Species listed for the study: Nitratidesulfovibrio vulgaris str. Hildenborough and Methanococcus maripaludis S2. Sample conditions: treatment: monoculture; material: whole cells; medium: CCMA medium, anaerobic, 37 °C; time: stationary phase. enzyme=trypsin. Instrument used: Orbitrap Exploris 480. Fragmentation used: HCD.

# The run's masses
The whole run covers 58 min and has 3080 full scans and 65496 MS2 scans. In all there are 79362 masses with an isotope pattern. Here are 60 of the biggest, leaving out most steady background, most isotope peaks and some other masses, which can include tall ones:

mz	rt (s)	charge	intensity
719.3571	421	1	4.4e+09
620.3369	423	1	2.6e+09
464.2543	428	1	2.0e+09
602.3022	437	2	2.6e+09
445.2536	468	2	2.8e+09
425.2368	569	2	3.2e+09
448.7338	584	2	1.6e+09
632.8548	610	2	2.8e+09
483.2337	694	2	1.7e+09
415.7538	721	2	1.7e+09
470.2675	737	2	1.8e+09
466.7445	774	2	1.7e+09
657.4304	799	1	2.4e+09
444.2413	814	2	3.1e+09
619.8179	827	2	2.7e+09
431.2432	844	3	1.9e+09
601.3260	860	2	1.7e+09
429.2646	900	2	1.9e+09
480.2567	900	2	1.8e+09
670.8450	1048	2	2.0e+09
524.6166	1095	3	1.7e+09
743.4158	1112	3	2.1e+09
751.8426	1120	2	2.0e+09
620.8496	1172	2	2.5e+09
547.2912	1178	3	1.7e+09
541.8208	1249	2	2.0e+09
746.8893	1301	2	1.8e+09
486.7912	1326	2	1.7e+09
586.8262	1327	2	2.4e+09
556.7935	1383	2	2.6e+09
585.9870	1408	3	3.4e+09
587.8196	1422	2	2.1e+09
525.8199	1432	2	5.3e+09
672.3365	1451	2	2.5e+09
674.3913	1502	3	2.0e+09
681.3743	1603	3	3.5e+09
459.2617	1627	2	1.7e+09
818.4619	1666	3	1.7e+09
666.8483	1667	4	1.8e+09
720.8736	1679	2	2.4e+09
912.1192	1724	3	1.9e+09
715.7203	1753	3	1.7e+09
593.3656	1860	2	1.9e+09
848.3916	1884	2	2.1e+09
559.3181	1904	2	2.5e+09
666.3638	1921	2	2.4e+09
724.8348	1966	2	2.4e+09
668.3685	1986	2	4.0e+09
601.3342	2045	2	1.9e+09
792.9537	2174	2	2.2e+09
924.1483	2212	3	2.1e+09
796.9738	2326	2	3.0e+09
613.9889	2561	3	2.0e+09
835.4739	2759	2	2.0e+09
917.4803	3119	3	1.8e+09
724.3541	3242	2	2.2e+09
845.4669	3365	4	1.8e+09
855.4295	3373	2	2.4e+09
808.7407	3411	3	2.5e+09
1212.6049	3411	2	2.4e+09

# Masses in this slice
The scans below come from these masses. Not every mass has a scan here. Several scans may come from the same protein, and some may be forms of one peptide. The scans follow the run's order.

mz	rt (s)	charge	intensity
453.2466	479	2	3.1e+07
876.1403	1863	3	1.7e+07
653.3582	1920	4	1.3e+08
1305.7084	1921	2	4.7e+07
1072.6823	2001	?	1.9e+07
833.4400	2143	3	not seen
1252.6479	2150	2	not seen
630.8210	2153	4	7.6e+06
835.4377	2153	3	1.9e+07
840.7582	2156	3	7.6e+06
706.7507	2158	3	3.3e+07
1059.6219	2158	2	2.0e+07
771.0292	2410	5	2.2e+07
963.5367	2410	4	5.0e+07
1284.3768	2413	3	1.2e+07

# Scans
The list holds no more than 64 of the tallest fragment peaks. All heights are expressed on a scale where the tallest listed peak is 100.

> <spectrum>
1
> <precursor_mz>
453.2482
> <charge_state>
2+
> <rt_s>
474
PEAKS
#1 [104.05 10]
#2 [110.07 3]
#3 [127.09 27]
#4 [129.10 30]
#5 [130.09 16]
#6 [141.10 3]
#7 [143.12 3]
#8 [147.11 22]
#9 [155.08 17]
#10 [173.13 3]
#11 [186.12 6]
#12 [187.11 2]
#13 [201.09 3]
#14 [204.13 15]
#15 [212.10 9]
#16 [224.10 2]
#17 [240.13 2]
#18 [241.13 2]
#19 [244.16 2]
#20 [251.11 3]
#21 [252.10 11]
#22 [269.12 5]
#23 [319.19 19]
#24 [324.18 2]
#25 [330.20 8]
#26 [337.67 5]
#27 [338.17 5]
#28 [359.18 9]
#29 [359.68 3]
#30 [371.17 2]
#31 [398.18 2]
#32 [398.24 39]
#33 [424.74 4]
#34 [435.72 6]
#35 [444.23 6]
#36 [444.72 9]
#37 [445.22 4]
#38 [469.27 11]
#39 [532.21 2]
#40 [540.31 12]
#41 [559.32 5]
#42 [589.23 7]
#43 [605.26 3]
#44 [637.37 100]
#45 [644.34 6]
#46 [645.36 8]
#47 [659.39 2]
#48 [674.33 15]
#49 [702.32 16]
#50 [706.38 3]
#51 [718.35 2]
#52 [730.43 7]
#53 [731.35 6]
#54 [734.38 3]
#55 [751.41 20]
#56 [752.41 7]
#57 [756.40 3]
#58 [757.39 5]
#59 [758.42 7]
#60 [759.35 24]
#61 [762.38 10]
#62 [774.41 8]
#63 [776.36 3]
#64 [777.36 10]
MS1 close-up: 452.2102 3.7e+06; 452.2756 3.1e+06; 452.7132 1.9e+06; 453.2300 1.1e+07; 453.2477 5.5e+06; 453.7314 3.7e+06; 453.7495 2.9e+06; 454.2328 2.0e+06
Best hit: GPNPAAPGPK
Certainty: near certain
Lower-ranked matches: none found
Fragment assignments: 127.09: a_2, 129.10: y_1-H2O, 130.09: y_1-NH3, 147.11: y_1, 155.08: b_2, 212.10: internal PN, 240.13: internal PAA, 241.13: a_3, 244.16: y_2, 251.11: b_3-H2O, 252.10: b_3-NH3, 269.12: b_3, 319.19: y_7²⁺, 398.24: y_4, 424.74: y_9²⁺, 469.27: y_5, 540.31: y_6, 637.37: y_7, 734.38: y_8-NH3, 751.41: y_8

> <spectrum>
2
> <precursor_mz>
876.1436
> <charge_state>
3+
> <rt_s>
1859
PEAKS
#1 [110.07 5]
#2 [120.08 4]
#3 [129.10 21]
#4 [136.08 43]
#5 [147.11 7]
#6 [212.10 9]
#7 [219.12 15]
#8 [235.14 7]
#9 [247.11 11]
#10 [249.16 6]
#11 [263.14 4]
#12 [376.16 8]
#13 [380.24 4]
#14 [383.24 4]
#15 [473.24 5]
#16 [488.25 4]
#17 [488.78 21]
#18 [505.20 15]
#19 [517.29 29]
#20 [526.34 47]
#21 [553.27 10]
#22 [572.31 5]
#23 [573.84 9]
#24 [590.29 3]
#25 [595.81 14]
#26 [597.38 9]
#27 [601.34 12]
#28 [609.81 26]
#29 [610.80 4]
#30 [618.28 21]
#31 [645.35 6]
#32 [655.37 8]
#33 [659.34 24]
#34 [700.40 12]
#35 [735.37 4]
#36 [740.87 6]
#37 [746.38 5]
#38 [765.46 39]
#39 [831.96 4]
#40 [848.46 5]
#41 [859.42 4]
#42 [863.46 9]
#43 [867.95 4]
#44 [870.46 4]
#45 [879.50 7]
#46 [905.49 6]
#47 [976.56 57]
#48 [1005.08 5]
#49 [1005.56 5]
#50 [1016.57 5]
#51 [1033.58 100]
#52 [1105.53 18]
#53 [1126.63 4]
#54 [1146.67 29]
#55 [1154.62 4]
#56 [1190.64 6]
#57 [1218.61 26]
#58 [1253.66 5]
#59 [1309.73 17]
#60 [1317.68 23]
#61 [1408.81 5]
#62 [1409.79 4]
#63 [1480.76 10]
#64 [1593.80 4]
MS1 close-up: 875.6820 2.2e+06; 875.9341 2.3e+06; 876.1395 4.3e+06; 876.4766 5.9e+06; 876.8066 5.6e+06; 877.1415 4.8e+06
Best hit: M[+15.9949]VEEIKPDFIVYIGPNPAAPGPKK
Certainty: near certain
Lower-ranked matches: none found
Fragment assignments: 120.08: immonium F, 129.10: y_1-H2O, 136.08: immonium Y, 147.11: y_1, 212.10: internal PN, 219.12: a_2, 235.14: internal VY-CO, 247.11: b_2, 263.14: internal VY, 376.16: b_3, 383.24: y_8²⁺, 473.24: internal PDFI, 488.25: internal KPDF, 488.78: y_10²⁺, 505.20: b_4, 517.29: y_11²⁺, 526.34: y_5, 553.27: b_9²⁺, 572.31: internal PDFIV, 573.84: y_12²⁺, 590.29: a_5, 597.38: y_6, 609.81: b_10²⁺, 618.28: b_5, 655.37: y_13²⁺, 659.34: b_11²⁺, 740.87: b_12²⁺, 746.38: b_6, 765.46: y_8, 870.46: precursor-NH3³⁺, 879.50: y_9, 976.56: y_10, 1033.58: y_11, 1105.53: b_9, 1146.67: y_12, 1218.61: b_10, 1309.73: y_13, 1317.68: b_11, 1408.81: y_14, 1480.76: b_12

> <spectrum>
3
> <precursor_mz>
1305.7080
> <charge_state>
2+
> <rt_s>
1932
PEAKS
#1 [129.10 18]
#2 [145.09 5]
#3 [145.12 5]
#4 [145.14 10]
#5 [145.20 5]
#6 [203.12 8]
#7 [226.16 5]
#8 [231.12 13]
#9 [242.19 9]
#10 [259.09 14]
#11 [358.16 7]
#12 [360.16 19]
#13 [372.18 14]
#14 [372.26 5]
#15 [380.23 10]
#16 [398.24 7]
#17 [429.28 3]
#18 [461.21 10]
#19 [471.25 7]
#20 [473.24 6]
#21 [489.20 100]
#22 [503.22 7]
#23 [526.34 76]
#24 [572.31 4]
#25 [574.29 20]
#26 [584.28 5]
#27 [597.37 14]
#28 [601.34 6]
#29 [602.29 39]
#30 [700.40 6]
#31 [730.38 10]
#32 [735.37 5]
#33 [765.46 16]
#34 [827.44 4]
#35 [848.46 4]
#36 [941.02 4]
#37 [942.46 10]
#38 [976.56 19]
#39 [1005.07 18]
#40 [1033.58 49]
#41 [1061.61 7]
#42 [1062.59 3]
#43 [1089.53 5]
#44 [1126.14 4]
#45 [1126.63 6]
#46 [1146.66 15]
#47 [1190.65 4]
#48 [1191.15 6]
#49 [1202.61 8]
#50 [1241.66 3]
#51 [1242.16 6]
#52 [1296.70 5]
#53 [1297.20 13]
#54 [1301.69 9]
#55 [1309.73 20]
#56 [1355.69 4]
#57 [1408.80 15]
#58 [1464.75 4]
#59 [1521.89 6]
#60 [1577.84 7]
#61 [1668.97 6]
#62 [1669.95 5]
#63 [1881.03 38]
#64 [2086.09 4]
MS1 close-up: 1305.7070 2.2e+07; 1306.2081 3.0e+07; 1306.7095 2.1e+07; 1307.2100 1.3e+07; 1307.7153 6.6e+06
Against scan 2, the neutral mass is about 16.01 Da lighter. Shared peaks include scan 2's y_5, y_6, y_8, y_10, y_11, y_12, y_13 and y_14. Moved by the same mass: scan 2's b_4 to 489.20, b_5 to 602.29, b_6 to 730.38, b_9 to 1089.53, b_10 to 1202.61.
Best hit: MVEEIKPDFIVYIGPNPAAPGPKK
Certainty: near certain
Lower-ranked matches: none found
Fragment assignments: 129.10: y_1-H2O, 203.12: a_2, 226.16: internal KP, 231.12: b_2, 242.19: internal IK, 259.09: internal EE, 358.16: internal VEE, 360.16: b_3, 372.18: internal EEI, 372.26: y_3, 380.23: internal PGPK, 429.28: y_4, 461.21: a_4, 473.24: internal PDFI, 489.20: b_4, 526.34: y_5, 572.31: internal PDFIV, 574.29: a_5, 584.28: b_5-H2O, 597.37: y_6, 602.29: b_5, 730.38: b_6, 735.37: internal PDFIVY, 765.46: y_8, 827.44: b_7, 941.02: y_18²⁺, 942.46: b_8, 976.56: y_10, 1005.07: y_19²⁺, 1033.58: y_11, 1061.61: y_20²⁺, 1089.53: b_9, 1146.66: y_12, 1190.65: y_22²⁺, 1191.15: y_22²⁺ 13C, 1202.61: b_10, 1296.70: precursor-H2O²⁺, 1297.20: precursor-NH3²⁺, 1301.69: b_11, 1309.73: y_13, 1408.80: y_14, 1464.75: b_12, 1521.89: y_15, 1577.84: b_13, 1881.03: y_18

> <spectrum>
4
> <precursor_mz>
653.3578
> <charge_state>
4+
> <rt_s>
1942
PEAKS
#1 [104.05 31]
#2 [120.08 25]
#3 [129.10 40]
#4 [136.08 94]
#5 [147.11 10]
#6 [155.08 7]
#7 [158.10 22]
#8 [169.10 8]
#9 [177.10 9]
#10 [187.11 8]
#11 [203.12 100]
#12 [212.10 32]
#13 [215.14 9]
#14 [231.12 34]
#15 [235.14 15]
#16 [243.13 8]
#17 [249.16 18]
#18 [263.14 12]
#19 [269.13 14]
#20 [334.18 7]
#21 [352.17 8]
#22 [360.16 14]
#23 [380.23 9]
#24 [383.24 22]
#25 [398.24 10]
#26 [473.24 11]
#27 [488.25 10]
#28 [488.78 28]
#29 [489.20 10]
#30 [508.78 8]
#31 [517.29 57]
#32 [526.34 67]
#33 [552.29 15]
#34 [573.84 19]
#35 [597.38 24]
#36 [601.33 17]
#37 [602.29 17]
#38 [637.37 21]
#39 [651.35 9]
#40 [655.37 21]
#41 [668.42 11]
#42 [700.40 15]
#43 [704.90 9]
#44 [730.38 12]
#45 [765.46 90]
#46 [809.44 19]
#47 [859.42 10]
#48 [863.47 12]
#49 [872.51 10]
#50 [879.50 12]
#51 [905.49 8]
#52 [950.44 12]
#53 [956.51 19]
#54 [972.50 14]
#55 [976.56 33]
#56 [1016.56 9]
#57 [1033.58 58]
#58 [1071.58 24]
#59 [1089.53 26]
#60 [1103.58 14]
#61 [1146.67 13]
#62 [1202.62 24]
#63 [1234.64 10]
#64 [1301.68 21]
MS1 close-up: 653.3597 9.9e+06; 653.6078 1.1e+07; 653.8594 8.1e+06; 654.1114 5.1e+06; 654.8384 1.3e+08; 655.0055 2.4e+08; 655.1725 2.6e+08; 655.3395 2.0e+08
Same neutral mass as scan 3, in a different charge state and at about the same time. Recurring here: that scan's b_10, b_11, y_5, y_6, y_8, y_10, y_11 and y_12.
Best hit: MVEEIKPDFIVYIGPNPAAPGPKK
Certainty: near certain
Lower-ranked matches: none found
Fragment assignments: 104.05: immonium M, 120.08: immonium F, 129.10: y_1-H2O, 136.08: immonium Y, 147.11: y_1, 155.08: internal GP, 169.10: internal PA, 203.12: a_2, 212.10: internal PN, 215.14: internal EI-CO, 231.12: b_2, 235.14: internal VY-CO, 243.13: internal EI, 263.14: internal VY, 269.13: internal GPN, 334.18: internal YIG, 360.16: b_3, 380.23: internal PGPK, 383.24: y_8²⁺, 473.24: internal PDFI, 488.25: internal KPDF, 488.78: y_10²⁺, 489.20: b_4, 508.78: y_11-NH3²⁺, 517.29: y_11²⁺, 526.34: y_5, 573.84: y_12²⁺, 597.38: y_6, 602.29: b_5, 651.35: b_11²⁺, 655.37: y_13²⁺, 668.42: y_7, 704.90: y_14²⁺, 730.38: b_6, 765.46: y_8, 976.56: y_10, 1016.56: y_11-NH3, 1033.58: y_11, 1089.53: b_9, 1146.67: y_12, 1202.62: b_10, 1301.68: b_11

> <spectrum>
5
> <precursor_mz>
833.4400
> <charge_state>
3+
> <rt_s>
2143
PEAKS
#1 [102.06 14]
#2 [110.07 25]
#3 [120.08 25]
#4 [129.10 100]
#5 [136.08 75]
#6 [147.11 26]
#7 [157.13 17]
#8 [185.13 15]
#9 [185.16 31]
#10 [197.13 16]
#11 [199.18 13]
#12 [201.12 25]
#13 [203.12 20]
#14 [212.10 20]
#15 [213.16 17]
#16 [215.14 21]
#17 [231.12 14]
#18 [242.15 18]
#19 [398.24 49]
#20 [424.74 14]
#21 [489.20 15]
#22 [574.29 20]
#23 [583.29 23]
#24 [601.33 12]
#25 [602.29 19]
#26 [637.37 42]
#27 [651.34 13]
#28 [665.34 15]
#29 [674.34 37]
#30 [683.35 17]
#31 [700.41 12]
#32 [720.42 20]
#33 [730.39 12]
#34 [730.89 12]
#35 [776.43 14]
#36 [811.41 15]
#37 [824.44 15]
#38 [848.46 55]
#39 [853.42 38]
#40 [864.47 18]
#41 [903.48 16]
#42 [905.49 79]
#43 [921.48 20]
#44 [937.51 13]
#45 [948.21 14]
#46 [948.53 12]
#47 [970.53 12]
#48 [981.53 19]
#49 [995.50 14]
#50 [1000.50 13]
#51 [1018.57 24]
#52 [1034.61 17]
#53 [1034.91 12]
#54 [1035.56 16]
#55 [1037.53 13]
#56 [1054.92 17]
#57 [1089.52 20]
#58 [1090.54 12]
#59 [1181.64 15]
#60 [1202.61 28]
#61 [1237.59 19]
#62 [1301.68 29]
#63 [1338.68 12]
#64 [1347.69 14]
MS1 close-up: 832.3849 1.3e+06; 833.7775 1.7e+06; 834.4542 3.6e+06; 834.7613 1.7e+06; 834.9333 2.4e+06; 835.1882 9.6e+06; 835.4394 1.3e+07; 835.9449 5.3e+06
Relative to scan 2, the neutral mass is about 128.11 Da lighter. Shared peaks include scan 2's y_1. Shifted by that mass, divided by the ion's charge: scan 2's y_10 to 848.46 (y_9 here), y_10²⁺ to 424.74 (y_9²⁺ here), y_11 to 905.49 (y_10 here), y_12 to 1018.57 (y_11 here), y_13 to 1181.64 (y_12 here).
Best hit: MVEEIKP[+15.9949]DFIVYIGPNPAAPGPK
Certainty: likely
Lower-ranked matches: M[+15.9949]VEEIKPDFIVYIGPNPAAPGPK, long shot; MVEEIKPDFIVYIGP[+15.9949]NPAAPGPK, long shot
Same sequence; the site is what is uncertain.
Fragment assignments (top candidate): 102.06: immonium E, 120.08: immonium F, 129.10: y_1-H2O, 136.08: immonium Y, 147.11: y_1, 203.12: a_2, 231.12: b_2, 398.24: y_4, 424.74: y_9²⁺, 489.20: b_4, 602.29: b_5, 637.37: y_7, 848.46: y_9, 905.49: y_10, 1018.57: y_11, 1181.64: y_12

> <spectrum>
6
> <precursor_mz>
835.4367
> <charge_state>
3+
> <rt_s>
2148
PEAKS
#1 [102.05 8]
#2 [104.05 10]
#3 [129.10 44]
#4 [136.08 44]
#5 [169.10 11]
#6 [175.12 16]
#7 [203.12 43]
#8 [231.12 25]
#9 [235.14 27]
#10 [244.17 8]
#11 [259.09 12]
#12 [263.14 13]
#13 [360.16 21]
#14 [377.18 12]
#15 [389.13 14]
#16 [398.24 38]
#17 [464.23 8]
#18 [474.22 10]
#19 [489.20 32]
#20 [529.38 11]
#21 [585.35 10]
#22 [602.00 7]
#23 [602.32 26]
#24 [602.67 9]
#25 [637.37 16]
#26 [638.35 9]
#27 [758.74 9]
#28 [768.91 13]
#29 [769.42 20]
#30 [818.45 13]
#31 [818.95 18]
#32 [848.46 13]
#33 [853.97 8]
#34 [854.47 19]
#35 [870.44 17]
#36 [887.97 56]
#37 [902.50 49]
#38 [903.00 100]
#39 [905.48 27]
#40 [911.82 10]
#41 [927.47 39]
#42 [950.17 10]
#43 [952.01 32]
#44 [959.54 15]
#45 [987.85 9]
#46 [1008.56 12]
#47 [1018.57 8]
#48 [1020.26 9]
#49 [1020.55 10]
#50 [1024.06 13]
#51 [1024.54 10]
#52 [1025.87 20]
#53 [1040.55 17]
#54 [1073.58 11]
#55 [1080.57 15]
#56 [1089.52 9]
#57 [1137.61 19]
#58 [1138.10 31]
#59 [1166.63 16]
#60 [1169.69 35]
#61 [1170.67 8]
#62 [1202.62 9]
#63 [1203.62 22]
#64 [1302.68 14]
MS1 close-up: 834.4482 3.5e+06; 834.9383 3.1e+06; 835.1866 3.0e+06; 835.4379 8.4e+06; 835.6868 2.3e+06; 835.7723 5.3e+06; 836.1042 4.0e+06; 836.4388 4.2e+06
Best hit: no confident match

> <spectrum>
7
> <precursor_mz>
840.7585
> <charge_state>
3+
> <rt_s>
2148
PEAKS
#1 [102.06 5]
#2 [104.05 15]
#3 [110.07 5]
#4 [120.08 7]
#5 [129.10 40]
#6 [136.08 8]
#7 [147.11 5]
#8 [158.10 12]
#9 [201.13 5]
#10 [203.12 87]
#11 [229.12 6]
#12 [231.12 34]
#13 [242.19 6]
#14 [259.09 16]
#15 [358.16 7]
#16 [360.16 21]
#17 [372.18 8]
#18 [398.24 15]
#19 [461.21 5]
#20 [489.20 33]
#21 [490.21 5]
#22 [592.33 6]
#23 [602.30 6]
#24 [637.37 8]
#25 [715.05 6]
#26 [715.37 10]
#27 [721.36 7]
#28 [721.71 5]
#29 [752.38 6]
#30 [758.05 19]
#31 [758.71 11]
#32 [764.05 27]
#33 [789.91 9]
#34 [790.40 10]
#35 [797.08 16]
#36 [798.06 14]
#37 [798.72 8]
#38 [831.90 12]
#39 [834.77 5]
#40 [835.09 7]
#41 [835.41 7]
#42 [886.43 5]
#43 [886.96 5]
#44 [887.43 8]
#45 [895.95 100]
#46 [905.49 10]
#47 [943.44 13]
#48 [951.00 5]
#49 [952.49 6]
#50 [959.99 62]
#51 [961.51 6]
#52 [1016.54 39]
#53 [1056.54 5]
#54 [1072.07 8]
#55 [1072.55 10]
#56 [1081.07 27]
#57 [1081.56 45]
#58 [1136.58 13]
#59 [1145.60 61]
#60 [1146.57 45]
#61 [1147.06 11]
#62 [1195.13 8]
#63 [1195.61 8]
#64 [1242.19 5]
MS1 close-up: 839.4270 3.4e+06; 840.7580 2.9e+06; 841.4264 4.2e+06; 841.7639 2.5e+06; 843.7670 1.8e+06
Best hit: none found

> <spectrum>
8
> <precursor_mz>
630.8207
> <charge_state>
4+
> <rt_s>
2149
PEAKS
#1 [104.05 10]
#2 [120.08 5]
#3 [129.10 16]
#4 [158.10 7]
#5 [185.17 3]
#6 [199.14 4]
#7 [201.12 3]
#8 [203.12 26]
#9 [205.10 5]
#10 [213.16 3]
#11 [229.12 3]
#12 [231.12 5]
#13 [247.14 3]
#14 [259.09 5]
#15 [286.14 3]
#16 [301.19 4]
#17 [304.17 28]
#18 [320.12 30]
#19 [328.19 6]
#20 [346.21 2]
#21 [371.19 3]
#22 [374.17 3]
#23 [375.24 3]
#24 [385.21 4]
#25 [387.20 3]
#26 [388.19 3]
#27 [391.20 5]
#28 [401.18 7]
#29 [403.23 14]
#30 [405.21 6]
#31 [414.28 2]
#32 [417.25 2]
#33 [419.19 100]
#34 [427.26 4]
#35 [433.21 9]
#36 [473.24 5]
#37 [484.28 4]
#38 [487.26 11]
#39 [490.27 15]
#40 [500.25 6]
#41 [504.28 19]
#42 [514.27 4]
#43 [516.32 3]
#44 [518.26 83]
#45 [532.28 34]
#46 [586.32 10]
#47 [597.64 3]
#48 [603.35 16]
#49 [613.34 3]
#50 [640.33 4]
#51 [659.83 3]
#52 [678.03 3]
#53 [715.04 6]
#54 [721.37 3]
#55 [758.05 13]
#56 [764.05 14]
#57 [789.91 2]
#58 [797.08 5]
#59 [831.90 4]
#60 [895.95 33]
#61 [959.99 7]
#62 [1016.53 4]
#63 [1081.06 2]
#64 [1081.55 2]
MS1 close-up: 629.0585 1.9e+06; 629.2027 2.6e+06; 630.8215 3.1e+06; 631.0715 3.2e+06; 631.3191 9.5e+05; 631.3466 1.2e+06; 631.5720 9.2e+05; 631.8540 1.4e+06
Best hit: unidentified

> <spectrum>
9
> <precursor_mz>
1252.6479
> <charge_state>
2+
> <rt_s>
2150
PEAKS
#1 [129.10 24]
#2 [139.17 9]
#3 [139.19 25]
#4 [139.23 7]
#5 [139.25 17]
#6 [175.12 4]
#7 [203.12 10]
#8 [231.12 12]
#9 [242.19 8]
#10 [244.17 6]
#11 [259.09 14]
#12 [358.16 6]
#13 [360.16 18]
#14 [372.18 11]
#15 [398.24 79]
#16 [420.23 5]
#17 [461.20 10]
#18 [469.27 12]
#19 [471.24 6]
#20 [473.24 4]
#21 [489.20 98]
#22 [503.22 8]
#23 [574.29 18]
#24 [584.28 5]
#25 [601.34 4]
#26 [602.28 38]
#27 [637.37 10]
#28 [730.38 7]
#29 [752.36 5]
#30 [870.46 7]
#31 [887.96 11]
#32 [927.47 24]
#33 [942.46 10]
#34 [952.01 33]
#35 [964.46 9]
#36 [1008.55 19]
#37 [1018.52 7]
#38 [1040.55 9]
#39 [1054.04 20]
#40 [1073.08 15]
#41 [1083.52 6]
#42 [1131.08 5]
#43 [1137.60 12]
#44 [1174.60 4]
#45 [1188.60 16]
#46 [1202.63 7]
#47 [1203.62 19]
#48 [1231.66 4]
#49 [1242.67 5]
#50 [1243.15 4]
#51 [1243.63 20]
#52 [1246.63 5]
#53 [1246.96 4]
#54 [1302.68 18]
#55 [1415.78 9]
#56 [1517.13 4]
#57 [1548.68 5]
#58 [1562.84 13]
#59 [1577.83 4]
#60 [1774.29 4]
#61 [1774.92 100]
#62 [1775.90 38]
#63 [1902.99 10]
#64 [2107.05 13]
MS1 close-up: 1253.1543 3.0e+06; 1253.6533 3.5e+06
Best hit: no confident match

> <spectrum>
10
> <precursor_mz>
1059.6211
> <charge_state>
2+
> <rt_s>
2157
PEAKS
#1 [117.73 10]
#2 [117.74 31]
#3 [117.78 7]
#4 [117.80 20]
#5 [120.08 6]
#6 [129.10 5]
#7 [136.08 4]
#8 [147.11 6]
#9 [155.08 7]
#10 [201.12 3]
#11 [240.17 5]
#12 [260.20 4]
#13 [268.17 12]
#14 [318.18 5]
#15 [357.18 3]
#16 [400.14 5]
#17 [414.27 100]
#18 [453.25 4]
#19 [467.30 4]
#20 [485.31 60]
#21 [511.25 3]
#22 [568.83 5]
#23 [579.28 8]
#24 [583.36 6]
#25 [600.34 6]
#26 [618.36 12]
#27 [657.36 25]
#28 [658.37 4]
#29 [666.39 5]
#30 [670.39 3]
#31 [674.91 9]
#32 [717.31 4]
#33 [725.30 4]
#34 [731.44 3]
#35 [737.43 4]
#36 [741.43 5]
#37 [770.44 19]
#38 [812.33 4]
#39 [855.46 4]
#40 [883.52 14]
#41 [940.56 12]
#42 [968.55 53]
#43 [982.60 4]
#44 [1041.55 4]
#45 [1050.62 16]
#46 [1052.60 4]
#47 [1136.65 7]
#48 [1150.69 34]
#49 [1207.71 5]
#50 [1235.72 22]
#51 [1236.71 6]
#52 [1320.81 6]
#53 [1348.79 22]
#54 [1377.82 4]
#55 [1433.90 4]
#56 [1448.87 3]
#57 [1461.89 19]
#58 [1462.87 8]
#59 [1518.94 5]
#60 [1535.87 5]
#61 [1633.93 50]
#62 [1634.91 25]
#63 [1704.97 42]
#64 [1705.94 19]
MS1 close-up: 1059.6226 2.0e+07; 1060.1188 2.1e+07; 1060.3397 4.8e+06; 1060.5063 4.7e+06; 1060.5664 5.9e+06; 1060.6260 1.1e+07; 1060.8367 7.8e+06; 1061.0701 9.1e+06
Best hit: AREILSAGGIPAVIIGDAPGIK
Certainty: near certain
Lower-ranked matches: none found
Fragment assignments: 129.10: y_1-H2O, 147.11: y_1, 155.08: internal PG, 201.12: internal LS, 260.20: y_2, 268.17: internal GIP, 357.18: b_3, 414.27: y_4, 453.25: b_4-NH3, 485.31: y_5, 568.83: b_12²⁺, 583.36: b_5, 600.34: y_6, 618.36: b_13²⁺, 657.36: y_7, 666.39: b_14-NH3²⁺, 670.39: b_6, 674.91: b_14²⁺, 731.44: b_15²⁺, 741.43: b_7, 770.44: y_8, 855.46: b_9, 883.52: y_9, 940.56: a_10, 968.55: b_10, 982.60: y_10, 1050.62: precursor-H2O²⁺, 1136.65: b_12, 1150.69: y_12, 1235.72: b_13, 1320.81: y_14, 1348.79: b_14, 1377.82: y_15, 1448.87: y_16, 1461.89: b_15, 1535.87: y_17, 1633.93: b_17, 1704.97: b_18

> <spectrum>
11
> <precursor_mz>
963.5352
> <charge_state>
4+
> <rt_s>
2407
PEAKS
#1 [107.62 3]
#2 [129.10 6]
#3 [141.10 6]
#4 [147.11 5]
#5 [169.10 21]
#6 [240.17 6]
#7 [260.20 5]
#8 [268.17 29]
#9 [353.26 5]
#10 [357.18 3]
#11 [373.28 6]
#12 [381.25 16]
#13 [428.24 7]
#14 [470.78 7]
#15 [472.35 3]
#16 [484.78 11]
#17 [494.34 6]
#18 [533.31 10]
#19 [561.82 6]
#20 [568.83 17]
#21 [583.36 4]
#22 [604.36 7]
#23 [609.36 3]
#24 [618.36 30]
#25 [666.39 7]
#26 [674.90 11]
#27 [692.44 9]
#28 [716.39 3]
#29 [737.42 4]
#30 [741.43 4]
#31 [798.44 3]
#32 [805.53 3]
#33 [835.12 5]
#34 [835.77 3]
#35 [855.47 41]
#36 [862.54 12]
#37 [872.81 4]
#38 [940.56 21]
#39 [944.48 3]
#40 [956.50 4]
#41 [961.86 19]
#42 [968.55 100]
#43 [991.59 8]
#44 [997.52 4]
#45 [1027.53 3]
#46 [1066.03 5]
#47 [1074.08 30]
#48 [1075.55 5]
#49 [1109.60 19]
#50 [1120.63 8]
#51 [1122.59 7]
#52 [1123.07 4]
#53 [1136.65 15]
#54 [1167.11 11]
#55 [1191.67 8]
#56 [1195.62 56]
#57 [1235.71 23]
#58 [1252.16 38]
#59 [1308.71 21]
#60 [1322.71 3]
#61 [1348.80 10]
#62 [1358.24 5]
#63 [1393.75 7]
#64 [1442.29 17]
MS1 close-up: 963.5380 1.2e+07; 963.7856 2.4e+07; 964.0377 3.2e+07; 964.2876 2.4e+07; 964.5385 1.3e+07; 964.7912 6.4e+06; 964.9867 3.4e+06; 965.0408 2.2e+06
Relative to scan 10, the neutral mass is about 1732.88 Da heavier. Recurring here: scan 10's b_12, b_12²⁺, b_13, b_13²⁺, b_14, b_14²⁺, y_1 and y_2.
Best hit: AREILSAGGIPAVIIGDAPGIKDKDAMAEEGLGYVLIK
Certainty: near certain
Lower-ranked matches: none found
Fragment assignments: 129.10: y_1-H2O, 141.10: internal PA-CO, 147.11: y_1, 169.10: internal PA, 260.20: y_2, 268.17: internal GIP, 357.18: internal IGDA, 373.28: y_3, 381.25: internal IPAV, 428.24: b_9²⁺, 472.35: y_4, 484.78: b_10²⁺, 494.34: internal PAVII, 533.31: b_11²⁺, 568.83: b_12²⁺, 583.36: b_5, 609.36: b_13-H2O²⁺, 618.36: b_13²⁺, 666.39: b_14-NH3²⁺, 674.90: b_14²⁺, 692.44: y_6, 716.39: y_20³⁺, 741.43: b_7, 798.44: b_8, 805.53: y_7, 835.12: y_24³⁺, 855.47: b_9, 862.54: y_8, 872.81: y_25³⁺, 940.56: a_10, 961.86: y_28³⁺, 968.55: b_10, 991.59: y_9, 1074.08: y_20²⁺, 1109.60: y_21²⁺, 1120.63: y_10, 1136.65: b_12, 1167.11: y_22²⁺, 1191.67: y_11, 1195.62: y_23²⁺, 1235.71: b_13, 1252.16: y_24²⁺, 1308.71: y_25²⁺, 1322.71: y_12, 1348.80: b_14, 1358.24: y_26²⁺, 1393.75: y_13, 1442.29: y_28²⁺

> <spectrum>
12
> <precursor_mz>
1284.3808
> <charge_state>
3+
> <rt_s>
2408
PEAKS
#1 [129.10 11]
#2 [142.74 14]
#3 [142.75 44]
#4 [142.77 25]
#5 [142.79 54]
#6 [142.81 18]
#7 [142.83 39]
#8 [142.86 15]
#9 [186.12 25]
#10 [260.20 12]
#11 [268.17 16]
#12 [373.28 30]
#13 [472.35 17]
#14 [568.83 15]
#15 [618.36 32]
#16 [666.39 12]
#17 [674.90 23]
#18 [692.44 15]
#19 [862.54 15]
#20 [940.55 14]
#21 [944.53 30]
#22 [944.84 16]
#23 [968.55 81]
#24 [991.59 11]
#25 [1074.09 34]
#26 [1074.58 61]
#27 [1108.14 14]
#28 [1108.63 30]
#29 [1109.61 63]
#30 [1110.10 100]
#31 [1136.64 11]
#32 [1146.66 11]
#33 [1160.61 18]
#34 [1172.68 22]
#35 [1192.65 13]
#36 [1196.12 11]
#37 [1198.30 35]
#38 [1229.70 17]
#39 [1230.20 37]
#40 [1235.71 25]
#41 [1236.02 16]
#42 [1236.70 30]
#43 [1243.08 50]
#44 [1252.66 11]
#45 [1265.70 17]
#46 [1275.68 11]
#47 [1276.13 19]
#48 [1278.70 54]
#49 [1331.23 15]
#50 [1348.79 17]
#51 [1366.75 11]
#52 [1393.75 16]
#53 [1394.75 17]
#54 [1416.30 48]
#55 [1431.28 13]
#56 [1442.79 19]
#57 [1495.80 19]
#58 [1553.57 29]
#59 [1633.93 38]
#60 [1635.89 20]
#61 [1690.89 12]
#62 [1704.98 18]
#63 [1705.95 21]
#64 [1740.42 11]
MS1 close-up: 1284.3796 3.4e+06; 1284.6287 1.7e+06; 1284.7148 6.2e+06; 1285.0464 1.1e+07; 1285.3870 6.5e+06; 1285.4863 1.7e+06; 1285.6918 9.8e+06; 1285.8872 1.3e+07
The same neutral mass as scan 11, in a different charge state and at about the same time. Recurring here: that scan's y_2, y_3, y_4, y_6, y_8, y_9, y_13 and y_21²⁺.
Best hit: AREILSAGGIPAVIIGDAPGIKDKDAMAEEGLGYVLIK
Certainty: very likely
Lower-ranked matches: none found
Fragment assignments: 129.10: y_1-H2O, 260.20: y_2, 268.17: internal GIP, 373.28: y_3, 472.35: y_4, 568.83: b_12²⁺, 618.36: b_13²⁺, 666.39: b_14-NH3²⁺, 674.90: b_14²⁺, 692.44: y_6, 862.54: y_8, 968.55: b_10, 991.59: y_9, 1108.14: b_23²⁺, 1109.61: y_21²⁺, 1136.64: b_12, 1229.70: b_25²⁺, 1230.20: b_25²⁺ 13C, 1235.71: b_13, 1236.70: b_13 13C, 1278.70: precursor-NH3³⁺, 1348.79: b_14, 1393.75: y_13, 1394.75: y_13 13C, 1633.93: b_17, 1704.98: b_18

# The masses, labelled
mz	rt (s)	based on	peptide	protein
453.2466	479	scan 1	GPNPAAPGPK	mtd
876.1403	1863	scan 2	M[+15.9949]VEEIKPDFIVYIGPNPAAPGPKK	mtd
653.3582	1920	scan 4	MVEEIKPDFIVYIGPNPAAPGPKK	mtd
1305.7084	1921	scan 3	MVEEIKPDFIVYIGPNPAAPGPKK	mtd
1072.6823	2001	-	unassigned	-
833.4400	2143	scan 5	MVEEIKP[+15.9949]DFIVYIGPNPAAPGPK (site uncertain)	mtd
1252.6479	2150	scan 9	unassigned	-
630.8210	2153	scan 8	unassigned	-
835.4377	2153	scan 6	unassigned	-
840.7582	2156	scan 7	unassigned	-
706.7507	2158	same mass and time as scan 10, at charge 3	AREILSAGGIPAVIIGDAPGIK	mtd
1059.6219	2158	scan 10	AREILSAGGIPAVIIGDAPGIK	mtd
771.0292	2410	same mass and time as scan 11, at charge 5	AREILSAGGIPAVIIGDAPGIKDKDAMAEEGLGYVLIK	mtd
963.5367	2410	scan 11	AREILSAGGIPAVIIGDAPGIKDKDAMAEEGLGYVLIK	mtd
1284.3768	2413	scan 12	AREILSAGGIPAVIIGDAPGIKDKDAMAEEGLGYVLIK	mtd

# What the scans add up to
- Scans 1, 2, 3, 4, 5, 10, 11 and 12: 5 peptides of F420-dependent methylenetetrahydromethanopterin dehydrogenase (mtd, Q6M099). These scans cover residues 55-116 of its 277 residues.